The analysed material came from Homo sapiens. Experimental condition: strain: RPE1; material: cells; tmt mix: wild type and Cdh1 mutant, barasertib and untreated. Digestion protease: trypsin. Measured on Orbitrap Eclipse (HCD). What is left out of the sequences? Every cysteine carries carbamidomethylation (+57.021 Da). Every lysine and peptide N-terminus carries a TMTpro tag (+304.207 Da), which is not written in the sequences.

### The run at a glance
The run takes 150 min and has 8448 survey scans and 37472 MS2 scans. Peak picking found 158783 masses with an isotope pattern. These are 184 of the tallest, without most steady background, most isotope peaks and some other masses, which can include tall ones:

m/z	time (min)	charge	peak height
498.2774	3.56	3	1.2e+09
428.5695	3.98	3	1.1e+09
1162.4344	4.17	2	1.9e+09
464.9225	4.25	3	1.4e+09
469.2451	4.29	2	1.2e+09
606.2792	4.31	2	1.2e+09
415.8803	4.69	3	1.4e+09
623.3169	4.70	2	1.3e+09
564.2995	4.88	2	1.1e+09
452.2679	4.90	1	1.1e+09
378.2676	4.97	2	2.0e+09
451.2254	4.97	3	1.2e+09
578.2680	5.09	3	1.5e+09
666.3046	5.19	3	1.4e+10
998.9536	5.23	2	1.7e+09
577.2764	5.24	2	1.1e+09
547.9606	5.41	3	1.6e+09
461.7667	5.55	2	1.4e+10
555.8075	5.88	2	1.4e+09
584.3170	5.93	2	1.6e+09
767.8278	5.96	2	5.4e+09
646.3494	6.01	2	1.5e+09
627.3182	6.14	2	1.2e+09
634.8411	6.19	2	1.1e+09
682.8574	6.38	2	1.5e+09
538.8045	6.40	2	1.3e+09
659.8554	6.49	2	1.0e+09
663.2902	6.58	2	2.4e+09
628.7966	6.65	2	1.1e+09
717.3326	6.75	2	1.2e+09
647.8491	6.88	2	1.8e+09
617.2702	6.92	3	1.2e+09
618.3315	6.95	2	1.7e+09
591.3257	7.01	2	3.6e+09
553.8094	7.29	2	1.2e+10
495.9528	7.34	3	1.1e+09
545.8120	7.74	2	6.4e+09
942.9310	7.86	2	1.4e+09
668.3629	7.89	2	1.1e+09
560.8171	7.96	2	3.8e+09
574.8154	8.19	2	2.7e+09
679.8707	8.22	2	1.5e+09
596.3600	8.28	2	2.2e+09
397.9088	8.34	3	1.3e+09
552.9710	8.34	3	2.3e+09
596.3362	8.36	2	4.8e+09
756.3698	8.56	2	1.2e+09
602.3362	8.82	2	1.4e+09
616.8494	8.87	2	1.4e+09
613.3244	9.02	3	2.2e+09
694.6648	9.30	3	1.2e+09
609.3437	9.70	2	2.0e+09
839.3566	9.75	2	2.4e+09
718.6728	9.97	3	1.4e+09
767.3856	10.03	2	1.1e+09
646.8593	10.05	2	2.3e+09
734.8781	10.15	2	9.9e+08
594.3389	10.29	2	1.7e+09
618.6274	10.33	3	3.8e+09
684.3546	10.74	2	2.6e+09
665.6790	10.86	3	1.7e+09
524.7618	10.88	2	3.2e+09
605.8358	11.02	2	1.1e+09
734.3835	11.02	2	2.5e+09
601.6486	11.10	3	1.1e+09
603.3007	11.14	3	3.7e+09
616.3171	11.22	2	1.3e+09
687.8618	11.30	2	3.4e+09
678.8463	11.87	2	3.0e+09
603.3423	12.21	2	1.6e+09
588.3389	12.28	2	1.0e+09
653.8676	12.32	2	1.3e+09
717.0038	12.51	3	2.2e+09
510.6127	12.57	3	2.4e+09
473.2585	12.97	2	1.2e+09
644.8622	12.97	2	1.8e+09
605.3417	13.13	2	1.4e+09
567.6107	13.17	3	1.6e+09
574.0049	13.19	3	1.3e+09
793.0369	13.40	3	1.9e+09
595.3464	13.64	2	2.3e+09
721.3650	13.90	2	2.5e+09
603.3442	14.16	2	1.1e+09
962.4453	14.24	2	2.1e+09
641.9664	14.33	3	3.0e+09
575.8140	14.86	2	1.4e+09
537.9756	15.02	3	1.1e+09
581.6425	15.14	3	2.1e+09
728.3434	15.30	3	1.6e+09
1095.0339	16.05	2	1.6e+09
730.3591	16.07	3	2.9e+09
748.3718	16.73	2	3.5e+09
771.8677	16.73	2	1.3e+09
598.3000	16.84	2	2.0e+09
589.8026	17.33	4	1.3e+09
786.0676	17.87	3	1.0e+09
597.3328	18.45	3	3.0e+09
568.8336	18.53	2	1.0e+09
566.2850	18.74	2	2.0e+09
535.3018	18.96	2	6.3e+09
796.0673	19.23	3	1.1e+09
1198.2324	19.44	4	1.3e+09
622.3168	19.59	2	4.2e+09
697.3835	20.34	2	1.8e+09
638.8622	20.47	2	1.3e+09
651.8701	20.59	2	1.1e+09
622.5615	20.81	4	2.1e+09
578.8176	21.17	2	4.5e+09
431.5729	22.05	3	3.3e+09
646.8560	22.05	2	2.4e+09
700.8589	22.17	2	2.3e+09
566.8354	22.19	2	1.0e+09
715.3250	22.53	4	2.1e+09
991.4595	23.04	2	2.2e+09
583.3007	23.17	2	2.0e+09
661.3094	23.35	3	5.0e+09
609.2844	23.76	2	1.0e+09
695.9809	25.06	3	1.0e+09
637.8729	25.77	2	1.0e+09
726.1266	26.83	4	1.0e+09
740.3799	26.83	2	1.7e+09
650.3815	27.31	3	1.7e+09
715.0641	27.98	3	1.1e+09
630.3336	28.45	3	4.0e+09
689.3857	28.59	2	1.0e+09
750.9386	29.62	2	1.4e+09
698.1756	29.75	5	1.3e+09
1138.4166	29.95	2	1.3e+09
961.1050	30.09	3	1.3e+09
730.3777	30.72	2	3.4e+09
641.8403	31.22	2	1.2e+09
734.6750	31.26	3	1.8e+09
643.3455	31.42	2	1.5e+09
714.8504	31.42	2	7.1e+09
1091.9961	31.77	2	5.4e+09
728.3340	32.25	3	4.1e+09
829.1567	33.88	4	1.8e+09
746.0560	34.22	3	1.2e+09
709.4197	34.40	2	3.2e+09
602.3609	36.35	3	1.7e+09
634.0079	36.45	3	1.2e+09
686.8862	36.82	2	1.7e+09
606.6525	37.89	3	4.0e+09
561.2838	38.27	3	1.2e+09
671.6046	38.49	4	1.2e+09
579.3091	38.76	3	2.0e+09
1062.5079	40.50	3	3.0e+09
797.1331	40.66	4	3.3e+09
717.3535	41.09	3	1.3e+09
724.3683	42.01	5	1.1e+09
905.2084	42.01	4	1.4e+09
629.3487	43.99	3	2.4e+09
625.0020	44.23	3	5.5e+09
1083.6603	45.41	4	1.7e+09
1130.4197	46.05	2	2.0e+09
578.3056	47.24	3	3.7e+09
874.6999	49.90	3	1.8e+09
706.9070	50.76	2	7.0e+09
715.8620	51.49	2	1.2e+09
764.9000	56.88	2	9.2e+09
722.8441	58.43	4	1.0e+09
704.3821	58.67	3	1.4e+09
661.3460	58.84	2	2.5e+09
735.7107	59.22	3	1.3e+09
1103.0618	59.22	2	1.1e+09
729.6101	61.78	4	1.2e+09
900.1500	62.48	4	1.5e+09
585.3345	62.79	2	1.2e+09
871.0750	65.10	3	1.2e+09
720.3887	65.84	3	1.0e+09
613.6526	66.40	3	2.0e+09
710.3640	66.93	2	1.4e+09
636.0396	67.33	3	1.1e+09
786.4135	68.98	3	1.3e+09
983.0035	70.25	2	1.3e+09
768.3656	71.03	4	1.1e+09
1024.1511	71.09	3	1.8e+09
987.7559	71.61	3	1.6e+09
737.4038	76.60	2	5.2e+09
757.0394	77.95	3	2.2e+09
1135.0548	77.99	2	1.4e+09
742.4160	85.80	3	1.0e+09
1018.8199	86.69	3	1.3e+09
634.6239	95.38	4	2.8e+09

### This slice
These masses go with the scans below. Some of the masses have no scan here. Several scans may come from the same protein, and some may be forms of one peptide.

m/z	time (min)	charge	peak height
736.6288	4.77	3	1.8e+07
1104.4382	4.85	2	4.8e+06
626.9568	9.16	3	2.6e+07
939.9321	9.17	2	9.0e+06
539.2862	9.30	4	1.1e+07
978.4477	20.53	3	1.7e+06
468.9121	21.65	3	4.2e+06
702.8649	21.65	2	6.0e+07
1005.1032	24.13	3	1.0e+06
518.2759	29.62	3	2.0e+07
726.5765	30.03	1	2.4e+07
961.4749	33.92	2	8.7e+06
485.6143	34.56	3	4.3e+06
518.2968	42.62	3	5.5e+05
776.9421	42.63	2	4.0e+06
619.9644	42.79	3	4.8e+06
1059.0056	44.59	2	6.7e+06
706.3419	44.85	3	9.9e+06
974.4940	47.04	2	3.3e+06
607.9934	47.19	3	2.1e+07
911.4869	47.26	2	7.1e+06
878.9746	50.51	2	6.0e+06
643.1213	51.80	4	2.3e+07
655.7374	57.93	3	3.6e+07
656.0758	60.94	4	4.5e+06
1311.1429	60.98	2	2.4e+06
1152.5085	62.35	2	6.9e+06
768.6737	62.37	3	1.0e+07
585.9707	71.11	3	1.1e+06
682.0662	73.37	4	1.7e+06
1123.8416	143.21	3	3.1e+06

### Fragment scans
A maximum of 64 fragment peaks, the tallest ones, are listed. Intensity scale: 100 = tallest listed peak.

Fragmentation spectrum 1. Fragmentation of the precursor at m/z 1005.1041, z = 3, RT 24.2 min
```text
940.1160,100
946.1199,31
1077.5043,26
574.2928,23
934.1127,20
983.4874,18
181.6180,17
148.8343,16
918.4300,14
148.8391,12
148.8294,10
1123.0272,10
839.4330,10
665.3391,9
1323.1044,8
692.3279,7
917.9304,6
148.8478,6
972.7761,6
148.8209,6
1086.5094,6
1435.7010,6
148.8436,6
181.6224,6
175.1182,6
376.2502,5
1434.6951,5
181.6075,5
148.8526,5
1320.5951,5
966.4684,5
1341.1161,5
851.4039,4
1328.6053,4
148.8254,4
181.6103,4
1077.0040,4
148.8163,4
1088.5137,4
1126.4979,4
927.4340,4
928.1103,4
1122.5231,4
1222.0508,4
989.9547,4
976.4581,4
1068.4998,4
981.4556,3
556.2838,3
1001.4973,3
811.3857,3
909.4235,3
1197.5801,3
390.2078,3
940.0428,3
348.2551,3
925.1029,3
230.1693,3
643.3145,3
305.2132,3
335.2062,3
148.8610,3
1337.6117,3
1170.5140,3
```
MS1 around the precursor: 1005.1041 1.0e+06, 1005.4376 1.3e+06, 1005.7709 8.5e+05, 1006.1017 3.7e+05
Peak annotations: 175.12: y1, 390.21: y3, 574.29: y5, 376.25: b1, 665.34: b4, 851.40: b6, 692.33: b11²⁺, 556.28: y5-H2O, 643.31: y6-H3PO4, 839.43: y8-H3PO4, 983.49: y10-H3PO4, 1197.58: y12-H3PO4, 917.93: b16-H3PO4²⁺, 989.95: b18-H3PO4²⁺, 348.26: a1, 305.21: whole tag, 918.43: b16-H3PO4²⁺ isotope
Suggested sequence: ASSDGEGTMSRPAS(ph)VDGSPVS(ph)PSTNR (confidence 0.80); else ASSDGEGT(ph)MSRPASVDGSPVS(ph)PSTNR (confidence 0.05); else something unlisted (confidence 0.15)

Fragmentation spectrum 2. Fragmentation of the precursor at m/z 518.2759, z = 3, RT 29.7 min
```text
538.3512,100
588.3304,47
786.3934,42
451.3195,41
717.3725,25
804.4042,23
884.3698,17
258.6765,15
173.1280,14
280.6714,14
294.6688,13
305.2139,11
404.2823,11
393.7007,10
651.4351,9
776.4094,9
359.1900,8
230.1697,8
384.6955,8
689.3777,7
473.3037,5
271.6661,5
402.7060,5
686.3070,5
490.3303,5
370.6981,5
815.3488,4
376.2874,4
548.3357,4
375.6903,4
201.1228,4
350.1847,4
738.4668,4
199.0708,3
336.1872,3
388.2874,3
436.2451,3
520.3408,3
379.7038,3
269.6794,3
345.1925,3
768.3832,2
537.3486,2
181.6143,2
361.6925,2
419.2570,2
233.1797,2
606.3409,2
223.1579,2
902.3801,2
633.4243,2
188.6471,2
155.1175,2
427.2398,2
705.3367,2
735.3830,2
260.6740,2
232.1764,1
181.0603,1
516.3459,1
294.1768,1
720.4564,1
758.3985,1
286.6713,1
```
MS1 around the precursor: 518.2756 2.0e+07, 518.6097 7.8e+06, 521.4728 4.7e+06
Peak annotations: 451.32: y1, 538.35: y2, 269.68: y2²⁺, 651.44: y3, 738.47: y4, 404.28: b1, 686.31: b3, 815.35: b4, 902.38: b5, 520.34: y2-H2O, 260.67: y2-H2O²⁺, 633.42: y3-H2O, 720.46: y4-H2O, 473.30: b2-H3PO4, 588.33: b3-H3PO4, 717.37: b4-H3PO4, 804.40: b5-H3PO4, 884.37: b5-H2O, 376.29: a1, 173.13: SL-CO internal, 201.12: SL internal, 305.21: whole tag
Suggested sequence: VS(ph)DESLSK (confidence 0.99)

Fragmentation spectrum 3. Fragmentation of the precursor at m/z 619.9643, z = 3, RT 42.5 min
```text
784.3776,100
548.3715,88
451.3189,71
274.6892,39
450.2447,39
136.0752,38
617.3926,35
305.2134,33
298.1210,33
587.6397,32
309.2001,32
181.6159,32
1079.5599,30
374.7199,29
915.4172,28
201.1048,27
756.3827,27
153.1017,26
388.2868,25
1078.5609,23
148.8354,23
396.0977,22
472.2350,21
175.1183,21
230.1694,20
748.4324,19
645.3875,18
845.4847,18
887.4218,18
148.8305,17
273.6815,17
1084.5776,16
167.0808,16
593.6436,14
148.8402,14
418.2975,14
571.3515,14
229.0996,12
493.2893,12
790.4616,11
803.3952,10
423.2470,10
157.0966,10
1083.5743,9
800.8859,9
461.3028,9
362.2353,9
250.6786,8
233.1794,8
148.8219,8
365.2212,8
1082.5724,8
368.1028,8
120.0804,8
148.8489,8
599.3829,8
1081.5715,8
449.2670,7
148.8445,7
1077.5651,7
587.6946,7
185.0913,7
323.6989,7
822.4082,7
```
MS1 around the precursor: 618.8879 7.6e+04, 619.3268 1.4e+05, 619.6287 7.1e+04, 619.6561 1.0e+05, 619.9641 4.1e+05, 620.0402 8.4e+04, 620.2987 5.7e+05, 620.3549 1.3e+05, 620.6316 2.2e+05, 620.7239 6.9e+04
Peak annotations: 451.32: y1, 548.37: y2, 274.69: y2²⁺, 472.24: y5²⁺, 362.24: b1, 449.27: b2, 784.38: b5, 915.42: b6, 617.39: y3-H3PO4, 309.20: y3-H3PO4²⁺, 748.43: y4-H3PO4, 374.72: y4-H3PO4²⁺, 845.48: y5-H3PO4, 423.25: y5-H3PO4²⁺, 756.38: a5, 887.42: a6, 201.10: MP-CO internal, 229.10: MP internal, 396.10: PMS(ph) internal, 136.08: immonium Y, 305.21: whole tag
Suggested sequence: GSGDYMPMS(ph)PK (confidence 0.99)

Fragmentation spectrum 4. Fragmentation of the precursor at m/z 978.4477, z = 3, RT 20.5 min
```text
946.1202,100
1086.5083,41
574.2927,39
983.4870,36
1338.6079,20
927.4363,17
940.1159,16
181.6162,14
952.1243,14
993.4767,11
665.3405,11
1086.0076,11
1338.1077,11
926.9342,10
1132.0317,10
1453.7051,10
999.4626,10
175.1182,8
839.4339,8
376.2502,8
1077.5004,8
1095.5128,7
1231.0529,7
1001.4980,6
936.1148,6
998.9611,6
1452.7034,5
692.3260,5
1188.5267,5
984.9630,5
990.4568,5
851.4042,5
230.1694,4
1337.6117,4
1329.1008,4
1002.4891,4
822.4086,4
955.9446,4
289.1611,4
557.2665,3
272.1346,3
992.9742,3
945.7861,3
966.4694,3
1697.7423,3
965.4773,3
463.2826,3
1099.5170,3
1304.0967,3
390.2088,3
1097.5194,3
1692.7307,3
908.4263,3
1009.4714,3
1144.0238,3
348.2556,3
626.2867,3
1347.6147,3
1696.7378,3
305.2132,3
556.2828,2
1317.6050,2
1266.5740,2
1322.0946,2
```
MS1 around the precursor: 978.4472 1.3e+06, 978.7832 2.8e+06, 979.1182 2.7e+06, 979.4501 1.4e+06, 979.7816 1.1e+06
Peak annotations: 175.12: y1, 289.16: y2, 390.21: y3, 574.29: y5, 376.25: b1, 463.28: b2, 665.34: b4, 851.40: b6, 908.43: b7, 1009.47: b8, 692.33: b11²⁺, 926.93: b16²⁺, 998.96: b18²⁺, 272.13: y2-NH3, 556.28: y5-H2O, 557.27: y5-NH3, 839.43: y8-H3PO4, 983.49: y10-H3PO4, 1452.70: y15-H3PO4, 992.97: y20-H3PO4²⁺, 1086.01: y22-H3PO4²⁺, 990.46: b18-NH3²⁺, 348.26: a1, 945.79: precursor-H3PO4³⁺, 305.21: whole tag, 927.44: b16²⁺ isotope, 999.46: b18²⁺ isotope
Suggested sequence: ASSDGEGTMSRPASVDGSPVS(ph)PSTNR (confidence 0.98)

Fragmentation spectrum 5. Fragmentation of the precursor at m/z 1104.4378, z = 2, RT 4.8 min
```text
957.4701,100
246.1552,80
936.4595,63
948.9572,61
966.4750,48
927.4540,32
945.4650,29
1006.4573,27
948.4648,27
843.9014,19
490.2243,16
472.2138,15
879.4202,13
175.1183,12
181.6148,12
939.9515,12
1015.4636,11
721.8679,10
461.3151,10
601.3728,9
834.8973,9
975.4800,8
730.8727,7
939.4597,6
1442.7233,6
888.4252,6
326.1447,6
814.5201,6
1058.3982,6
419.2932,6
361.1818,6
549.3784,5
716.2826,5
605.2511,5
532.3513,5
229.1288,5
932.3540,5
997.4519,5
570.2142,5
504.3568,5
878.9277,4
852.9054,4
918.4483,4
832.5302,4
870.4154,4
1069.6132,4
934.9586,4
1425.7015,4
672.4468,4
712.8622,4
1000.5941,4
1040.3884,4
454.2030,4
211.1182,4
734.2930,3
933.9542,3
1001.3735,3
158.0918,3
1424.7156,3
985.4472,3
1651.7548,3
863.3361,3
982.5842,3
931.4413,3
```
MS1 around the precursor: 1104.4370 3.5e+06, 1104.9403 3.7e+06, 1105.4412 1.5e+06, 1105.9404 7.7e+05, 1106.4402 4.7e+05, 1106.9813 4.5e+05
Peak annotations: 175.12: y1, 246.16: y2, 361.18: y3, 490.22: y4, 605.25: y5, 734.29: y6, 863.34: y7, 461.32: b1, 532.35: b2, 158.09: y1-NH3, 229.13: y2-NH3, 472.21: y4-H2O, 716.28: y6-H2O, 932.35: y8-H3PO4, 601.37: b3-H3PO4, 504.36: a2
Suggested sequence: RAS(ph)VRGS(ph)S(ph)EEDEDAR (confidence 0.95)

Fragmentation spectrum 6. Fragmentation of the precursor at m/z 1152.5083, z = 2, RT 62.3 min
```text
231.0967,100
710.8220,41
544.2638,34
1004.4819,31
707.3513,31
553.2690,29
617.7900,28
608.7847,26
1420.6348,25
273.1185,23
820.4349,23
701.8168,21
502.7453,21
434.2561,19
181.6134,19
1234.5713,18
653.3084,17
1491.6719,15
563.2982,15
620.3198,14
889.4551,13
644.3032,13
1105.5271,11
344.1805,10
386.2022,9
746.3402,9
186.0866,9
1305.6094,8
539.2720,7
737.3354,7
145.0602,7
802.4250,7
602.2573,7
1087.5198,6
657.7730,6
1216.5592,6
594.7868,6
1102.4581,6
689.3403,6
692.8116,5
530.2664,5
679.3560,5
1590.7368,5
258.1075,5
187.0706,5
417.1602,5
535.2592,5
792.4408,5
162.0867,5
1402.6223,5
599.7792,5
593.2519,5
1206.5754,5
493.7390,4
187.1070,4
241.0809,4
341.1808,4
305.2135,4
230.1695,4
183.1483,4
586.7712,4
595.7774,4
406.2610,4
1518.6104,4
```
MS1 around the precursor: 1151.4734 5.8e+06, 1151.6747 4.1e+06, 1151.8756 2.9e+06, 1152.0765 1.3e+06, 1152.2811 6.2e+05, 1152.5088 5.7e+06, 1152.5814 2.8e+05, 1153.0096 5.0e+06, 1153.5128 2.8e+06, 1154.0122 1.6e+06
Peak annotations: 231.10: y2, 344.18: y3, 434.26: b1, 563.30: b2, 620.32: b3, 707.35: b4, 820.43: b5, 1102.46: b7, 1518.61: b11, 689.34: b4-H2O, 802.43: b5-H2O, 889.46: b6-H3PO4, 1004.48: b7-H3PO4, 1105.53: b8-H3PO4, 1234.57: b9-H3PO4, 1305.61: b10-H3PO4, 1420.63: b11-H3PO4, 1491.67: b12-H3PO4, 1590.74: b13-H3PO4, 406.26: a1, 679.36: a4, 792.44: a5, 145.06: GS internal, 186.09: GQ internal, 187.07: EG internal, 187.11: VS internal, 258.11: ADA internal, 273.12: SGQ internal, 386.20: SGQL internal, 417.16: DTEA internal, 305.21: whole tag
Suggested sequence: EEGSLS(ph)DTEADAVSGQLPD (confidence 0.99)

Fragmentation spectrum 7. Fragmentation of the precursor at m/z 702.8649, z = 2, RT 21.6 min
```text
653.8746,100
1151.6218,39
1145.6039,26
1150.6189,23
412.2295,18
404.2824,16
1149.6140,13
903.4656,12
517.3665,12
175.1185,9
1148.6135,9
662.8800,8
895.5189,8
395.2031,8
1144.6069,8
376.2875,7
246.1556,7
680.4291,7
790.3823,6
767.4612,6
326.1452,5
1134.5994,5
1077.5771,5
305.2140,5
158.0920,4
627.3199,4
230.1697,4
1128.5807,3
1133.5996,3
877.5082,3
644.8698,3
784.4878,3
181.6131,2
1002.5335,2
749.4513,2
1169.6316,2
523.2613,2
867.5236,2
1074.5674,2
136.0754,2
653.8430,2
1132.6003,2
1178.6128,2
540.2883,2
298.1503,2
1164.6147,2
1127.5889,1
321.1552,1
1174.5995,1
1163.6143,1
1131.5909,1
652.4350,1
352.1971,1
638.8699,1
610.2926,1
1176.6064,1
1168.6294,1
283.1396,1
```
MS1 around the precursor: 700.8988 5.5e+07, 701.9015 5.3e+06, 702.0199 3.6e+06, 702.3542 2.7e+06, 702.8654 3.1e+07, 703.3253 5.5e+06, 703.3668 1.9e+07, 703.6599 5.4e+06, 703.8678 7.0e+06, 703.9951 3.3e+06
Peak annotations: 175.12: y1, 246.16: y2, 404.28: b1, 517.37: b2, 680.43: b3, 767.46: b4, 895.52: b5, 158.09: y1-NH3, 412.23: y4-H3PO4, 540.29: y5-H3PO4, 627.32: y6-H3PO4, 790.38: y7-H3PO4, 903.47: y8-H3PO4, 749.45: b4-H2O, 877.51: b5-H2O, 376.29: a1, 652.44: a3, 867.52: a5, 653.87: precursor-H3PO4²⁺, 136.08: immonium Y, 305.21: whole tag
Suggested sequence: VIYSQPS(ph)AR (confidence 0.99)

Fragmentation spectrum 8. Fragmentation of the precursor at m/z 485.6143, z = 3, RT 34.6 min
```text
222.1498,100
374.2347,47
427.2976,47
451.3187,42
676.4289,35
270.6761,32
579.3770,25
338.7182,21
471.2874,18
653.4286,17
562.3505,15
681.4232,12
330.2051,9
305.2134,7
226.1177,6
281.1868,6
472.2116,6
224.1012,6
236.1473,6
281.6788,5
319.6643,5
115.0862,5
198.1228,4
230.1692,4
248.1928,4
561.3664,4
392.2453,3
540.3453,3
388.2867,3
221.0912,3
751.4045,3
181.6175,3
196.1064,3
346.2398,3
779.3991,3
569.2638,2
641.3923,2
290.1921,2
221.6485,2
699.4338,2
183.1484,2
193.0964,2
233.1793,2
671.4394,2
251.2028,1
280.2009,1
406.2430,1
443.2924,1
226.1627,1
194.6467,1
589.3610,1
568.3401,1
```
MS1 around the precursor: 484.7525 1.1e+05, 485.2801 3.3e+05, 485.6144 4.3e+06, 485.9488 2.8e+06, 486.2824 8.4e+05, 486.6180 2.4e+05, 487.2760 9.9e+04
Peak annotations: 451.32: y1, 226.16: y1²⁺, 579.38: y2, 290.19: y2²⁺, 676.43: y3, 338.72: y3²⁺, 472.21: b1, 569.26: b2, 779.40: b4, 561.37: y2-H2O, 562.35: y2-NH3, 281.68: y2-NH3²⁺, 330.21: y3-NH3²⁺, 471.29: b2-H3PO4, 568.34: b3-H3PO4, 681.42: b4-H3PO4, 751.40: a4, 305.21: whole tag
Suggested sequence: S(ph)PPLPQK (confidence 0.99)

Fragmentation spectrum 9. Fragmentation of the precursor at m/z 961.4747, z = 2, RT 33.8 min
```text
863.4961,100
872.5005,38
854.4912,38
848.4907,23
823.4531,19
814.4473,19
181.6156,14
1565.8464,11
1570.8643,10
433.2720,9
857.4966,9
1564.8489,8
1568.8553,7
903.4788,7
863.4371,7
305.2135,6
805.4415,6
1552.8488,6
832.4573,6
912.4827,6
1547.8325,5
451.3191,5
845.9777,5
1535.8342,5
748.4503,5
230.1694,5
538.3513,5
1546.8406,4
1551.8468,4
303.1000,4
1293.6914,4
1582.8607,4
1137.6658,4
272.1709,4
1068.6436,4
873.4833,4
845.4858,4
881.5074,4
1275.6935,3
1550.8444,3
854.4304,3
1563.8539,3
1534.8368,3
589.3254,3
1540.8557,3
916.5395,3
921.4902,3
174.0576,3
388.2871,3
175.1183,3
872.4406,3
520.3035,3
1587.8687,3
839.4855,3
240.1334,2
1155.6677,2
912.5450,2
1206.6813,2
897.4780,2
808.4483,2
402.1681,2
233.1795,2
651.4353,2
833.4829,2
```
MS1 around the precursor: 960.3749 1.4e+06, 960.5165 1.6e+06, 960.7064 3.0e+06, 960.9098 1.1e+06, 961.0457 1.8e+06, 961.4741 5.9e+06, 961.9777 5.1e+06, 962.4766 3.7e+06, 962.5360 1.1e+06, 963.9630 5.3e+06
Peak annotations: 451.32: y1, 538.35: y2, 651.44: y3, 912.55: y5, 1068.64: y6, 433.27: b1, 520.30: b2, 748.45: y4-NH3, 1137.67: y7-H3PO4, 589.33: b3-H3PO4, 912.48: precursor-H3PO4²⁺, 305.21: whole tag
Suggested sequence: QSS(ph)S(ph)RFNLSK (confidence 0.85); else something unlisted (confidence 0.15)

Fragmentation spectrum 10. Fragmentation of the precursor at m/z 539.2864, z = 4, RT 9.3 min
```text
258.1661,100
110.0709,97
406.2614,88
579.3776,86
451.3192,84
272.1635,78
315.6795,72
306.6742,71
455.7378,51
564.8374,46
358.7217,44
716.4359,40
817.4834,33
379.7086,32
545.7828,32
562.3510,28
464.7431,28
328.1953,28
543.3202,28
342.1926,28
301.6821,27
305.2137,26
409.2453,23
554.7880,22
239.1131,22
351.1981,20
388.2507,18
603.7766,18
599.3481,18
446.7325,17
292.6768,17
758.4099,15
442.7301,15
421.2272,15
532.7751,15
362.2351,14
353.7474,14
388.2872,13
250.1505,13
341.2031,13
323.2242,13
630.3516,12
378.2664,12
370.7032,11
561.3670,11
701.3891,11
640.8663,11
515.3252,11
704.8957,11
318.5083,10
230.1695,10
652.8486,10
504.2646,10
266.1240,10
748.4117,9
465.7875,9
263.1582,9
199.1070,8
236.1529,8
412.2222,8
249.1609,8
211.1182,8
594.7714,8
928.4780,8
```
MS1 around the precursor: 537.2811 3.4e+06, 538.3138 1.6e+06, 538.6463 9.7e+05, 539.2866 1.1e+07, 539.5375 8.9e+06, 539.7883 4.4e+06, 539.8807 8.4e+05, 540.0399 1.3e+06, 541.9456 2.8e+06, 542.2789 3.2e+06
Peak annotations: 451.32: y1, 579.38: y2, 716.44: y3, 358.72: y3²⁺, 817.48: y4, 409.25: y4²⁺, 465.79: y5²⁺, 564.84: y7²⁺, 406.26: b1, 543.32: b2, 272.16: b2²⁺, 630.35: b3, 315.68: b3²⁺, 701.39: b4, 351.20: b4²⁺, 758.41: b5, 379.71: b5²⁺, 561.37: y2-H2O, 562.35: y2-NH3, 599.35: y8-H3PO4²⁺, 263.16: b2-H2O²⁺, 306.67: b3-H2O²⁺, 342.19: b4-H2O²⁺, 370.70: b5-H2O²⁺, 421.23: b6-H2O²⁺, 928.48: b7-H3PO4, 464.74: b7-H3PO4²⁺, 603.78: b9-H2O²⁺, 378.27: a1, 515.33: a2, 199.11: PT internal, 211.12: TH-CO internal, 239.11: TH internal, 266.12: HQ internal, 110.07: immonium H, 305.21: whole tag
Suggested sequence: THSAGTS(ph)PTITHQK (confidence 0.85); else THSAGT(ph)SPTITHQK (confidence 0.15)

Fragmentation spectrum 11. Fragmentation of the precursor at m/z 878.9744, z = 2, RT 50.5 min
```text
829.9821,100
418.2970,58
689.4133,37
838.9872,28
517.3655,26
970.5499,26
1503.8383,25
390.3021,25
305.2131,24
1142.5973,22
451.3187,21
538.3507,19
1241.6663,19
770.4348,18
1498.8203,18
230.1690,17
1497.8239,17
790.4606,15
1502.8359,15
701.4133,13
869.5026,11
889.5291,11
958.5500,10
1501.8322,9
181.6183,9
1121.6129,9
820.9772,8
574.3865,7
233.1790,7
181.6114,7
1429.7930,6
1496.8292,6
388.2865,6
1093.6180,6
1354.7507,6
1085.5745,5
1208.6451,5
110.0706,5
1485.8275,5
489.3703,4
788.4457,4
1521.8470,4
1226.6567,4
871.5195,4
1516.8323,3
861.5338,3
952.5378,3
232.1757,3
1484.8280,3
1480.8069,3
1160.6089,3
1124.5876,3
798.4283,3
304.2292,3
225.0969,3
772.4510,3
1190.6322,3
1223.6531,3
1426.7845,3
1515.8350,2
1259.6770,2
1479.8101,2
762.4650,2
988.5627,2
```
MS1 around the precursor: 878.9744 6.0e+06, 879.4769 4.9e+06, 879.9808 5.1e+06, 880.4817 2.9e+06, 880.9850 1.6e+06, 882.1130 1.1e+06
Peak annotations: 451.32: y1, 538.35: y2, 701.41: y3, 418.30: b1, 517.37: b2, 574.39: b3, 689.41: b4, 790.46: b5, 889.53: b6, 770.43: y4-H3PO4, 869.50: y5-H3PO4, 970.55: y6-H3PO4, 1085.57: y7-H3PO4, 1142.60: y8-H3PO4, 1241.67: y9-H3PO4, 772.45: b5-H2O, 871.52: b6-H2O, 958.55: b7-H3PO4, 1121.61: b8-H3PO4, 1208.65: b9-H3PO4, 390.30: a1, 489.37: a2, 762.47: a5, 861.53: a6, 829.98: precursor-H3PO4²⁺, 305.21: whole tag
Suggested sequence: LVGDTVS(ph)YSK (confidence 0.99)

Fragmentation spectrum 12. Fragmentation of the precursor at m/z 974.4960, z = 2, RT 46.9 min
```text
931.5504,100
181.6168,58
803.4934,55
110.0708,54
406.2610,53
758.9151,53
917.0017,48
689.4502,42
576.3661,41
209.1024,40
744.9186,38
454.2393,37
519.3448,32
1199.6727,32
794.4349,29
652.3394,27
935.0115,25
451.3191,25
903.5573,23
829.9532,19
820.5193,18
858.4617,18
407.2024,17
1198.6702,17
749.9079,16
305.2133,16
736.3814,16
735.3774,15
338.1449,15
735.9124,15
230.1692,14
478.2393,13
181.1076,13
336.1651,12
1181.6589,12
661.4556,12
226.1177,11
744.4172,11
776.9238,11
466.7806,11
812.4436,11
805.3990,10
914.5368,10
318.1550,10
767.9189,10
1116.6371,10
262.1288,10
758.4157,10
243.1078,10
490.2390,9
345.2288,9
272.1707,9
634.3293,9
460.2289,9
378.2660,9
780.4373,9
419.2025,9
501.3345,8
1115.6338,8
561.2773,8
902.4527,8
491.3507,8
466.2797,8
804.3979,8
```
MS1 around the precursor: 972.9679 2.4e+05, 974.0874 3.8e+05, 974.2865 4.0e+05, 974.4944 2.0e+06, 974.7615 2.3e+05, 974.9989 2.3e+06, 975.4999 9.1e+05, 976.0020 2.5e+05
Peak annotations: 454.24: y5, 652.34: y7, 406.26: b1, 519.34: b2, 576.37: b3, 689.45: b4, 803.49: b5, 931.55: b6, 1115.63: b8, 634.33: y7-H2O, 735.38: y8-H3PO4, 460.23: y10-H3PO4²⁺, 501.33: b2-H2O, 1198.67: b9-H3PO4, 378.27: a1, 491.35: a2, 661.46: a4, 903.56: a6, 181.11: HA-CO internal, 209.10: HA internal, 226.12: QP internal, 243.11: NQ internal, 318.16: PTH-H2O internal, 336.17: PTH internal, 407.20: PTHA internal, 478.24: PTHAA internal, 110.07: immonium H, 305.21: whole tag, 1116.64: b8 isotope
Suggested sequence: TIGLNQPST(ph)PTHAAGV (confidence 0.98)

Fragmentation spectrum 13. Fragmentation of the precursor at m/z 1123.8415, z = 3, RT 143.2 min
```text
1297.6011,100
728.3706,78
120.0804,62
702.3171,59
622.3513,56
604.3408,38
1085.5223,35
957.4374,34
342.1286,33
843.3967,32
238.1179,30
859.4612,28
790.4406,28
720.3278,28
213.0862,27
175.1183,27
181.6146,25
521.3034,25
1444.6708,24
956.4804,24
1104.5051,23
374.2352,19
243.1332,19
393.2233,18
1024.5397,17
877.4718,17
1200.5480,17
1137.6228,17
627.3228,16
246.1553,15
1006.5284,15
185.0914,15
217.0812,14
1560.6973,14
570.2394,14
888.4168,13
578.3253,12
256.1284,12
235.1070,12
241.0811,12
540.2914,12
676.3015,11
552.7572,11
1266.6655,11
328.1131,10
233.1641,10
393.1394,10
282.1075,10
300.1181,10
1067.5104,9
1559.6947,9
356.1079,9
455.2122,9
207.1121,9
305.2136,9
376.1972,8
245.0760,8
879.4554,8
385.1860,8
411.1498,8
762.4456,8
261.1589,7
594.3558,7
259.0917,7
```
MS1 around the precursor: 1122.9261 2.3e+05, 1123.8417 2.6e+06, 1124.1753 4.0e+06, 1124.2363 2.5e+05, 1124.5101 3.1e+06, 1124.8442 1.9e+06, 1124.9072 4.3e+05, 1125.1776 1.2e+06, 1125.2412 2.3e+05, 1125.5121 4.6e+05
Peak annotations: 175.12: y1, 246.16: y2, 393.22: y3, 540.29: y4, 627.32: y5, 728.37: y6, 843.40: y7, 956.48: y8, 1085.52: y9, 1200.55: y10, 1297.60: y11, 1444.67: y12, 1559.69: y13, 720.33: b3, 888.42: b5, 376.20: y3-NH3, 1067.51: y9-H2O, 521.30: b2-H3PO4, 622.35: b3-H3PO4, 702.32: b3-H2O, 790.44: b5-H3PO4, 877.47: b6-H3PO4, 957.44: b6-H2O, 1024.54: b7-H3PO4, 1104.51: b7-H2O, 1137.62: b8-H3PO4, 1266.67: b9-H3PO4, 185.09: PD-CO internal, 207.11: SF-CO internal, 213.09: PD internal, 217.08: DT internal, 233.16: FL-CO internal, 235.11: SF internal, 238.12: PAS-H2O internal, 241.08: EE-H2O internal, 243.13: LE internal, 245.08: ED internal, 256.13: PAS internal, 259.09: EE internal, 261.16: FL internal, 342.13: PDE internal, 455.21: PDEL internal, 570.24: PDELD internal, 120.08: immonium F, 305.21: whole tag, 1560.70: y13 isotope
Suggested sequence: S(ph)FTPASFLEEDTTDFPDELDTSFFAR (confidence 0.95)

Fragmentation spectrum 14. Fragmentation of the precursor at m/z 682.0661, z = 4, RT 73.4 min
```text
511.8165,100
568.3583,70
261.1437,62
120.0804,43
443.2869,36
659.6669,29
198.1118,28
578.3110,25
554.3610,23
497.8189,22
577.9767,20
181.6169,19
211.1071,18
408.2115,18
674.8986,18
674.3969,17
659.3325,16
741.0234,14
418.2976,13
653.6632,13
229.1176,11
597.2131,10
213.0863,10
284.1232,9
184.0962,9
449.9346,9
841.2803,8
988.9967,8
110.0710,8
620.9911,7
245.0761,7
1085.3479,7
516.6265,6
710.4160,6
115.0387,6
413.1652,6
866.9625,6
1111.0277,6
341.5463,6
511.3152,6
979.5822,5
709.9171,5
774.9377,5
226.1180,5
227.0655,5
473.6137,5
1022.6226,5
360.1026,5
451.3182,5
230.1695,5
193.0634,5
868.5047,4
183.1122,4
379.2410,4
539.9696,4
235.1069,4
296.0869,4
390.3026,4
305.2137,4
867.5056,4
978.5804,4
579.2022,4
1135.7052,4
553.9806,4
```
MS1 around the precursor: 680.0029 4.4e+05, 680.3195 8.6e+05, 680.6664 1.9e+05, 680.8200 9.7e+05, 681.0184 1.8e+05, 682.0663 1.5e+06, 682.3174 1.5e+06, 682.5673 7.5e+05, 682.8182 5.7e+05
Peak annotations: none
Suggested sequence: none found

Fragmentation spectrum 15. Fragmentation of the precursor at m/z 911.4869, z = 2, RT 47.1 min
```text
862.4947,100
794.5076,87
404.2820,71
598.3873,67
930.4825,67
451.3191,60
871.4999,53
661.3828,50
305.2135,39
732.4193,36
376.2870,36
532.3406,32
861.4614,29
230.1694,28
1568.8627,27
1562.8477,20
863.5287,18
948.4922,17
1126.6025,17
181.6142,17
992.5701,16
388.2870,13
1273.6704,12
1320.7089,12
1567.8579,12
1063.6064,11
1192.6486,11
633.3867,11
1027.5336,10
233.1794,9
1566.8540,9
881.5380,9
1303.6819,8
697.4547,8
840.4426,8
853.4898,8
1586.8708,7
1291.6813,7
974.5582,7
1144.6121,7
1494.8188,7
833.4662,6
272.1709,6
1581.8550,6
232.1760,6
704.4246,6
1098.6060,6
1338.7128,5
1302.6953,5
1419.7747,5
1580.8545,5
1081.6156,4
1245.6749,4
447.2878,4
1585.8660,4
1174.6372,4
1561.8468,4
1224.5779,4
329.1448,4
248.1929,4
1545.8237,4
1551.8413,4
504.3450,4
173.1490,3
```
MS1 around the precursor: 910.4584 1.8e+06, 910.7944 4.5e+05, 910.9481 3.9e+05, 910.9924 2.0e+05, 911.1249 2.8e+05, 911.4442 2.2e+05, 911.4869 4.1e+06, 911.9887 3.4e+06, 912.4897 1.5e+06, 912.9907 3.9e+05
Peak annotations: 451.32: y1, 598.39: y2, 697.45: y3, 794.51: y4, 404.28: b1, 532.34: b2, 661.38: b3, 732.42: b4, 861.46: b5, 1224.58: b8, 863.53: y5-H3PO4, 992.57: y6-H3PO4, 1063.61: y7-H3PO4, 1192.65: y8-H3PO4, 1320.71: y9-H3PO4, 930.48: b6-H3PO4, 1027.53: b7-H3PO4, 1126.60: b8-H3PO4, 1273.67: b9-H3PO4, 376.29: a1, 504.35: a2, 633.39: a3, 704.42: a4, 833.47: a5, 862.49: precursor-H3PO4²⁺, 329.14: QEA internal, 305.21: whole tag
Suggested sequence: VQEAES(ph)PVFK (confidence 0.99)

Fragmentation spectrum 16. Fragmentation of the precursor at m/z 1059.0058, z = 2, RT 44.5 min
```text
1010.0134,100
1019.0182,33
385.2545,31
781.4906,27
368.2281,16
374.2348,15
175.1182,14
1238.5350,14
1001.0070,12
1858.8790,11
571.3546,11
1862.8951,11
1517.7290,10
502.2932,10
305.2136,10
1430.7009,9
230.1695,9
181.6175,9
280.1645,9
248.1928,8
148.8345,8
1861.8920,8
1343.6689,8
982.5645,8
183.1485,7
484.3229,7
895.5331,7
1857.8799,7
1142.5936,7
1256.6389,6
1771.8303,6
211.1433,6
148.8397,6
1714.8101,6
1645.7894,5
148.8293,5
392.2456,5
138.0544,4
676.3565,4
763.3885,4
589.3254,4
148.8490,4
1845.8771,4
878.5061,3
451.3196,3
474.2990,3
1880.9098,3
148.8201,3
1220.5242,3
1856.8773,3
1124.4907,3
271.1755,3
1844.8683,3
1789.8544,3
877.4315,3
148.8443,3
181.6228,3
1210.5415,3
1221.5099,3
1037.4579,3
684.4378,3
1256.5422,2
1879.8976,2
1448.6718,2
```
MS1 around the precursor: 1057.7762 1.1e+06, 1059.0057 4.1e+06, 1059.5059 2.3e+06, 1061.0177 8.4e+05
Peak annotations: 175.12: y1, 385.25: y3, 484.32: y4, 571.35: y5, 684.44: y6, 781.49: y7, 895.53: y8, 982.56: y9, 1142.59: y10, 1256.64: y11, 1343.67: y12, 1430.70: y13, 1517.73: y14, 1645.79: y15, 271.18: y2-NH3, 368.23: y3-NH3, 878.51: y8-NH3, 502.29: b2-H3PO4, 589.33: b3-H3PO4, 676.36: b4-H3PO4, 763.39: b5-H3PO4, 877.43: b6-H3PO4, 1037.46: b7-H3PO4, 1124.49: b8-H3PO4, 1238.54: b9-H3PO4, 1448.67: b11-H3PO4, 1010.01: precursor-H3PO4²⁺, 183.15: PI-CO internal, 211.14: PI internal, 305.21: whole tag
Suggested sequence: S(ph)QSSSNCSNPISVPLR (confidence 0.98)

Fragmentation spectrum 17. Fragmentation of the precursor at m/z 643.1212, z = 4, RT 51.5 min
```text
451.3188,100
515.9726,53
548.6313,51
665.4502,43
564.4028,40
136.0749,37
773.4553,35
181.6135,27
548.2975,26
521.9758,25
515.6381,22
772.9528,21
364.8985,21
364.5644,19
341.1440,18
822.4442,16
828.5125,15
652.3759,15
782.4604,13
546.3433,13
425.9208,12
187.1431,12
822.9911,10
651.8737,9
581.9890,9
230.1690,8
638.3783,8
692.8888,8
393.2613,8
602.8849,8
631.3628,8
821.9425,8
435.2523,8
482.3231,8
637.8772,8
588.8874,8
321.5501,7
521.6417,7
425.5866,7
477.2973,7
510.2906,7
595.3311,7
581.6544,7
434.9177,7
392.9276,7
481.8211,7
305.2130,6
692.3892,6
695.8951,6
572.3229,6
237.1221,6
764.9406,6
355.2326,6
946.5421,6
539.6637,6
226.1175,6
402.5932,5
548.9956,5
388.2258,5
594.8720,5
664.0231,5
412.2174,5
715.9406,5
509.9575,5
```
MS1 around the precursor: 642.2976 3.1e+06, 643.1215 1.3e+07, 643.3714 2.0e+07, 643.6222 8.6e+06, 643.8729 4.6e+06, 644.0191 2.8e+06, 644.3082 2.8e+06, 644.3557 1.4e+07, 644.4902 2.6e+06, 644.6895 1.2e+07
Peak annotations: 451.32: y1, 564.40: y2, 665.45: y3, 828.51: y4, 595.33: b4²⁺, 651.87: b5²⁺, 434.92: b5³⁺, 509.96: b7³⁺, 821.94: b8²⁺, 548.30: b8³⁺, 481.82: b3-H3PO4²⁺, 546.34: b4-H3PO4²⁺, 602.88: b5-H3PO4²⁺, 772.95: b8-H3PO4²⁺, 341.14: PQD internal, 136.07: immonium Y, 305.21: whole tag, 435.25: b5³⁺ isotope, 482.32: b3-H3PO4²⁺ isotope, 510.29: b7³⁺ isotope, 548.63: b8³⁺ isotope, 652.38: b5²⁺ isotope, 773.46: b8-H3PO4²⁺ isotope
Suggested sequence: RKS(ph)ELPQDVYTIK (confidence 0.99)

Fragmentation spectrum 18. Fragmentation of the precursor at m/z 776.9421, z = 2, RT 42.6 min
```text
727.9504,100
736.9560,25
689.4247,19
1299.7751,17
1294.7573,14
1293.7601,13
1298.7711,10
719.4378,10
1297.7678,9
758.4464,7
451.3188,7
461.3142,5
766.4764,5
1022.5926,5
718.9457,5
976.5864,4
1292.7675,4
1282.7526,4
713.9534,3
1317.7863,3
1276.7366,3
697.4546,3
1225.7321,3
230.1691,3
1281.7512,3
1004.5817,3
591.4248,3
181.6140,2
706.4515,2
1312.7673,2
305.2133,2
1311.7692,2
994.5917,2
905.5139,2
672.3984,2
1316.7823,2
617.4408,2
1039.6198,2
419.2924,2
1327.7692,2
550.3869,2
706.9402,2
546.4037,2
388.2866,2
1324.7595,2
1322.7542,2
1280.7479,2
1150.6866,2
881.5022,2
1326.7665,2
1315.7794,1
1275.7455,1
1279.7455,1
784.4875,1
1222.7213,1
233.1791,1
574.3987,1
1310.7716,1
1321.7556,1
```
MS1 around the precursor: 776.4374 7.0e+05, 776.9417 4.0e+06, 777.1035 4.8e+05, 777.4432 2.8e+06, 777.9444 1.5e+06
Peak annotations: 451.32: y1, 550.39: y2, 697.45: y3, 461.31: b1, 574.40: b2, 689.42: b3, 766.48: y4-H3PO4, 881.50: y5-H3PO4, 994.59: y6-H3PO4, 672.40: b3-NH3, 758.45: b4-H3PO4, 905.51: b5-H3PO4, 1004.58: b6-H3PO4, 546.40: a2, 727.95: precursor-H3PO4²⁺, 305.21: whole tag
Suggested sequence: RIDS(ph)FVK (confidence 0.99)

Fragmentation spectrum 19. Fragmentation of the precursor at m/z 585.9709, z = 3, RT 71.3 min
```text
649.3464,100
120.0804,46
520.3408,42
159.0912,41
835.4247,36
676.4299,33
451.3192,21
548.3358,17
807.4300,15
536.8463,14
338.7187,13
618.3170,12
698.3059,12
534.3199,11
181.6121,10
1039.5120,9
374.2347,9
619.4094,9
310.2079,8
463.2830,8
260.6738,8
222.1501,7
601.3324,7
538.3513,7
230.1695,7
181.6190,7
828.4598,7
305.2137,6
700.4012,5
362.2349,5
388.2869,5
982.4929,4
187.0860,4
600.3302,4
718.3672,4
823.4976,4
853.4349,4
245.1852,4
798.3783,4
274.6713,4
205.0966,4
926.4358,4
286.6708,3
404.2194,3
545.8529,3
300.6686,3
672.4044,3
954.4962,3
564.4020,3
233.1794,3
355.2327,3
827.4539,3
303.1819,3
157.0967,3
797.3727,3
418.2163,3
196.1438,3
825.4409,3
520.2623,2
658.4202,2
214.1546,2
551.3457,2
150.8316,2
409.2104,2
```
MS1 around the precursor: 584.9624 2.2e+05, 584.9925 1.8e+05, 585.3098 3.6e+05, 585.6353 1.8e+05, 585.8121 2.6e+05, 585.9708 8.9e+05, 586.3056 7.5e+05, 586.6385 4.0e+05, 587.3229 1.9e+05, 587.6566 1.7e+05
Peak annotations: 451.32: y1, 618.32: y2, 362.23: b1, 463.28: b2, 534.32: b3, 649.35: b4, 835.42: b5, 982.49: b6, 1039.51: b7, 520.34: y2-H3PO4, 260.67: y2-H3PO4²⁺, 619.41: y3-H3PO4, 310.21: y3-H3PO4²⁺, 676.43: y4-H3PO4, 338.72: y4-H3PO4²⁺, 823.50: y5-H3PO4, 807.43: a5, 954.50: a6, 157.10: GV internal, 205.10: FG internal, 120.08: immonium F, 159.09: immonium W, 305.21: whole tag
Suggested sequence: GTADWFGVS(ph)K (confidence 0.99)

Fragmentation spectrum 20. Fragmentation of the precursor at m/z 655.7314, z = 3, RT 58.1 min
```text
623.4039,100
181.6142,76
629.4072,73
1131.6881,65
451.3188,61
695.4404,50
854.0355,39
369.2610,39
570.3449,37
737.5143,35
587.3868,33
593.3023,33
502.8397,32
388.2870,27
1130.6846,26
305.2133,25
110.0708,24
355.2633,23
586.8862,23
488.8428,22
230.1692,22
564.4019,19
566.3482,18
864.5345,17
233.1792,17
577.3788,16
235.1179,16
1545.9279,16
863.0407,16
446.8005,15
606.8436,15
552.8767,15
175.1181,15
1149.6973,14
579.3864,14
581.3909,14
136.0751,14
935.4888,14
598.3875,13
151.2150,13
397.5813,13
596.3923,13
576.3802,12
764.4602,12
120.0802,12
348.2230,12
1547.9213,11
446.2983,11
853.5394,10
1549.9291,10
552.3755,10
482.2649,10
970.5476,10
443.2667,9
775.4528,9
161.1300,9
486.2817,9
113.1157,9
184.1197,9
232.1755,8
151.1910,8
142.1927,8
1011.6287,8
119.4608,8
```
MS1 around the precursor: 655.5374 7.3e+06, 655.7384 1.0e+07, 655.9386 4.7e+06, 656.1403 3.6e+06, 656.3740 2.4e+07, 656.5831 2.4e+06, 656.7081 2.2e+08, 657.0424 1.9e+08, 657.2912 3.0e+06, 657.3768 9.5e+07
Peak annotations: 451.32: y1, 598.39: y2, 695.44: y3, 348.22: y3²⁺, 737.51: b1, 369.26: b1²⁺, 446.30: b3²⁺, 502.84: b4²⁺, 552.38: b5²⁺, 764.46: y4-H3PO4, 1130.68: y8-H3PO4, 586.89: b6-H3PO4²⁺, 120.08: immonium F, 305.21: whole tag
Suggested sequence: KPGIVS(ph)PFK (confidence 0.99)

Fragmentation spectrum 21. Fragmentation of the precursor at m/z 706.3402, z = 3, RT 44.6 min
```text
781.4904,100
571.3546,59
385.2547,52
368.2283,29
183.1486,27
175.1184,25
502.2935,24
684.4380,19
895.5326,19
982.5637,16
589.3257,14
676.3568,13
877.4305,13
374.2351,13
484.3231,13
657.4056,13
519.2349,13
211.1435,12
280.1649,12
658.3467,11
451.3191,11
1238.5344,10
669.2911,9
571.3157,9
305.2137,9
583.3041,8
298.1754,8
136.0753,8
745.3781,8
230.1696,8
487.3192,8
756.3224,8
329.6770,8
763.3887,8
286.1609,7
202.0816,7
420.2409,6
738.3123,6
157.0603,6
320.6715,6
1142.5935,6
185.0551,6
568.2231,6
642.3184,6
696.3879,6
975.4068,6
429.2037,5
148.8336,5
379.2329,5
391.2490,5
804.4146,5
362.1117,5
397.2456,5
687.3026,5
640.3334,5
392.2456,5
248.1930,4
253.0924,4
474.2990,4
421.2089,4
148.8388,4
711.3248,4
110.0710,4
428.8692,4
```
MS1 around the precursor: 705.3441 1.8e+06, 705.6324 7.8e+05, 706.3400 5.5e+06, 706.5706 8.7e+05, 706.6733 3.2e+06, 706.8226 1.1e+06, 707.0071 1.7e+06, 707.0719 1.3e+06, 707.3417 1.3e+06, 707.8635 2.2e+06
Same neutral mass as scan 16, in a different charge state and at about the same time. Recurring here: scan 16's y3, y4, y5, y6, y7, y8, y9 and y10.
Peak annotations: 175.12: y1, 385.25: y3, 484.32: y4, 571.35: y5, 684.44: y6, 781.49: y7, 391.25: y7²⁺, 895.53: y8, 982.56: y9, 1142.59: y10, 687.30: b3, 975.41: b6, 368.23: y3-NH3, 502.29: b2-H3PO4, 589.33: b3-H3PO4, 669.29: b3-H2O, 676.36: b4-H3PO4, 756.32: b4-H2O, 763.39: b5-H3PO4, 877.43: b6-H3PO4, 1238.53: b9-H3PO4, 183.15: PI-CO internal, 202.08: SN internal, 211.14: PI internal, 280.16: PIS-H2O internal, 298.18: PIS internal, 362.11: SNC internal, 397.25: PISV internal, 305.21: whole tag
Suggested sequence: S(ph)QSSSNCSNPISVPLR (confidence 0.85); else SQS(ph)SSNCSNPISVPLR (confidence 0.15)

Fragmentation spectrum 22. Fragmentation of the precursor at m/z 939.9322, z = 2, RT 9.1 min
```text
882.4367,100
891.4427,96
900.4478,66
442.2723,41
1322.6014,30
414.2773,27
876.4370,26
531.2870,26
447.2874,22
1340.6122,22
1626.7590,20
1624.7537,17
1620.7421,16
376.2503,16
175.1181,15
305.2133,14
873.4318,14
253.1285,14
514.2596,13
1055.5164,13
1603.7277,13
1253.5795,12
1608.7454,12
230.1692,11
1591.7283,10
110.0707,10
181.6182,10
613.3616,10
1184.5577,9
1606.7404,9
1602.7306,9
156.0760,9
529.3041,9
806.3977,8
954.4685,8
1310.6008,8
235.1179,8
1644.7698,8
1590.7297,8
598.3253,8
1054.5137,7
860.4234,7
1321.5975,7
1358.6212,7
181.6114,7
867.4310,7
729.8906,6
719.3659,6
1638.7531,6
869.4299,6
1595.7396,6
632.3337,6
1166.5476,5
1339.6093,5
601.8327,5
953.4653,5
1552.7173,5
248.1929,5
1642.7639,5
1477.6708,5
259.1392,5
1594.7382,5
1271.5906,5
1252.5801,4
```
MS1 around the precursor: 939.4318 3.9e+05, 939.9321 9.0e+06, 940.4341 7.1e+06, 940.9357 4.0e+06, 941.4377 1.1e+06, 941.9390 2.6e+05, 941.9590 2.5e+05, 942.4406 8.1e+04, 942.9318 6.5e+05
Peak annotations: 175.12: y1, 531.29: y5, 632.33: y6, 719.37: y7, 806.40: y8, 953.47: y9, 1054.51: y10, 442.27: b1, 529.30: b2, 259.14: y2-NH3, 514.26: y5-NH3, 1252.58: y12-H3PO4, 1339.61: y13-H3PO4, 598.33: b3-H3PO4, 414.28: a1, 110.07: immonium H, 305.21: whole tag
Suggested sequence: HSS(ph)ETFSSTPSATR (confidence 0.98)

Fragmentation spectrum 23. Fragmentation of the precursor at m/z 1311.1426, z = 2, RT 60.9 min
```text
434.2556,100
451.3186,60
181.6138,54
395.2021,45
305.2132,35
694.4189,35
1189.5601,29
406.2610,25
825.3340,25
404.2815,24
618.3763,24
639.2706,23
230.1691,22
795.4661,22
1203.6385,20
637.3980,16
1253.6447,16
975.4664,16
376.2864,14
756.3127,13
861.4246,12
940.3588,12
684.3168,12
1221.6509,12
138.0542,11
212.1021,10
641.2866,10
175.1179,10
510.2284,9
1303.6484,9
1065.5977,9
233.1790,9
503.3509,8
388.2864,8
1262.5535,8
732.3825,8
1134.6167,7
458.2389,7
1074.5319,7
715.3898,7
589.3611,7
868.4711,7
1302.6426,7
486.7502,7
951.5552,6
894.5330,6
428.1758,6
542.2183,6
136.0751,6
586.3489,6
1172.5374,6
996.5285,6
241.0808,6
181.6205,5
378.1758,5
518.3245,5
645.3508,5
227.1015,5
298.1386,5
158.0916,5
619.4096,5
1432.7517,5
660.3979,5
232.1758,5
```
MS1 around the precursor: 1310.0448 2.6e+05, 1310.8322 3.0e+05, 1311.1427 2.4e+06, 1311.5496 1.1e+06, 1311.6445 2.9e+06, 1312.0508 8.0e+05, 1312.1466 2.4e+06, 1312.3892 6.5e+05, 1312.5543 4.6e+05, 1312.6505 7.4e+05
Peak annotations: 451.32: y1, 637.40: y2, 694.42: y3, 795.47: y4, 894.53: y5, 951.56: y6, 1065.60: y8, 434.26: b1, 645.35: b3, 732.38: b4, 861.42: b5, 975.47: b6, 1074.53: b7, 1189.56: b8, 1302.64: b9, 1134.62: y9-H3PO4, 1221.65: y10-H3PO4, 1172.54: b8-NH3, 406.26: a1, 212.10: PN internal, 428.18: PNSE internal, 542.22: PNSEN internal, 641.29: PNSENV internal, 305.21: whole tag, 1303.65: b9 isotope
Suggested sequence: EPNSENVDISS(ph)GGGVTGWK (confidence 0.85); else EPNSENVDIS(ph)SGGGVTGWK (confidence 0.10)

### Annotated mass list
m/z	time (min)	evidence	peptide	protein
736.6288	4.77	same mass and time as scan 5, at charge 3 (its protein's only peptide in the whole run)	RAS(ph)VRGS(ph)S(ph)EEDEDAR	LEMD2 (rests on one peptide)
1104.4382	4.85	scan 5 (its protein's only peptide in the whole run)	RAS(ph)VRGS(ph)S(ph)EEDEDAR	LEMD2 (rests on one peptide)
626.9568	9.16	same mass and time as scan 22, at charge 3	HSS(ph)ETFSSTPSATR	IRS1
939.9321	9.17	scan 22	HSS(ph)ETFSSTPSATR	IRS1
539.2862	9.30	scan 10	THSAGTS(ph)PTITHQK (site uncertain)	IRS1
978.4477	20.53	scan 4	ASSDGEGTMSRPASVDGSPVS(ph)PSTNR	IRS1
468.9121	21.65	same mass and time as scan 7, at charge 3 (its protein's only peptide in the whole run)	VIYSQPS(ph)AR	F11R (rests on one peptide)
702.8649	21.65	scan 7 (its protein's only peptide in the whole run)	VIYSQPS(ph)AR	F11R (rests on one peptide)
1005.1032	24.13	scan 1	ASSDGEGTMSRPAS(ph)VDGSPVS(ph)PSTNR (site uncertain)	IRS1
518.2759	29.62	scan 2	VS(ph)DESLSK	SLC20A2
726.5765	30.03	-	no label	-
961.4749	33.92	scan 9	QSS(ph)S(ph)RFNLSK	PPP2R5D
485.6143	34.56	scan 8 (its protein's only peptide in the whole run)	S(ph)PPLPQK	NECTIN3 (rests on one peptide)
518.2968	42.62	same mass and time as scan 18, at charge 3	RIDS(ph)FVK	RHBDF1
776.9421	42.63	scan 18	RIDS(ph)FVK	RHBDF1
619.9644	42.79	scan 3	GSGDYMPMS(ph)PK	IRS1
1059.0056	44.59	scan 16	S(ph)QSSSNCSNPISVPLR	IRS1
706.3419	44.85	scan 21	S(ph)QSSSNCSNPISVPLR (site uncertain)	IRS1
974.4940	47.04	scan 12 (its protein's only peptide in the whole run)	TIGLNQPST(ph)PTHAAGV	MAP2K1 (rests on one peptide)
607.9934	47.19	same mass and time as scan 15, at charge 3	VQEAES(ph)PVFK	SLC20A2
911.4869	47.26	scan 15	VQEAES(ph)PVFK	SLC20A2
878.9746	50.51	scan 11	LVGDTVS(ph)YSK	SLC20A2
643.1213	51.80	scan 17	RKS(ph)ELPQDVYTIK	PPP2R5D
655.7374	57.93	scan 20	KPGIVS(ph)PFK	CCM2
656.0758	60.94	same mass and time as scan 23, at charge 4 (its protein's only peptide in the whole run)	EPNSENVDISS(ph)GGGVTGWK (site uncertain)	RAB10 (rests on one peptide)
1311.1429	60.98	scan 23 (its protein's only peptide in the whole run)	EPNSENVDISS(ph)GGGVTGWK (site uncertain)	RAB10 (rests on one peptide)
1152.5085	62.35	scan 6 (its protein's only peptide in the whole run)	EEGSLS(ph)DTEADAVSGQLPD	LRRC47 (rests on one peptide)
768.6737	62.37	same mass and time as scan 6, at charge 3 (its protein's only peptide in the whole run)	EEGSLS(ph)DTEADAVSGQLPD	LRRC47 (rests on one peptide)
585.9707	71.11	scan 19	GTADWFGVS(ph)K	RHBDF1
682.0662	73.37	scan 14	no label	-
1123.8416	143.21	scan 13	S(ph)FTPASFLEEDTTDFPDELDTSFFAR	RHBDF1

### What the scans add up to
- Scans 1, 3, 4, 10, 16, 21 and 22: 5 peptides of Insulin receptor substrate 1 (IRS1, P35568). These scans cover residues 270-285, 328-353, 525-538, 628-638 and 1099-1112 of its 1242 residues.
- Scans 2, 11 and 15: 3 peptides of Sodium-dependent phosphate transporter 2 (SLC20A2, Q08357). These scans cover residues 255-272 and 416-425 of its 652 residues.
- Scans 9 and 17: 2 peptides of Serine/threonine-protein phosphatase 2A 56 kDa regulatory subunit delta isoform (PPP2R5D, Q14738). These scans cover residues 87-96 and 571-583 of its 602 residues.
- Scans 13, 18 and 19: 3 peptides of Inactive rhomboid protein 1 (RHBDF1, Q96CC6). These scans cover residues 84-93, 240-265 and 387-393 of its 855 residues.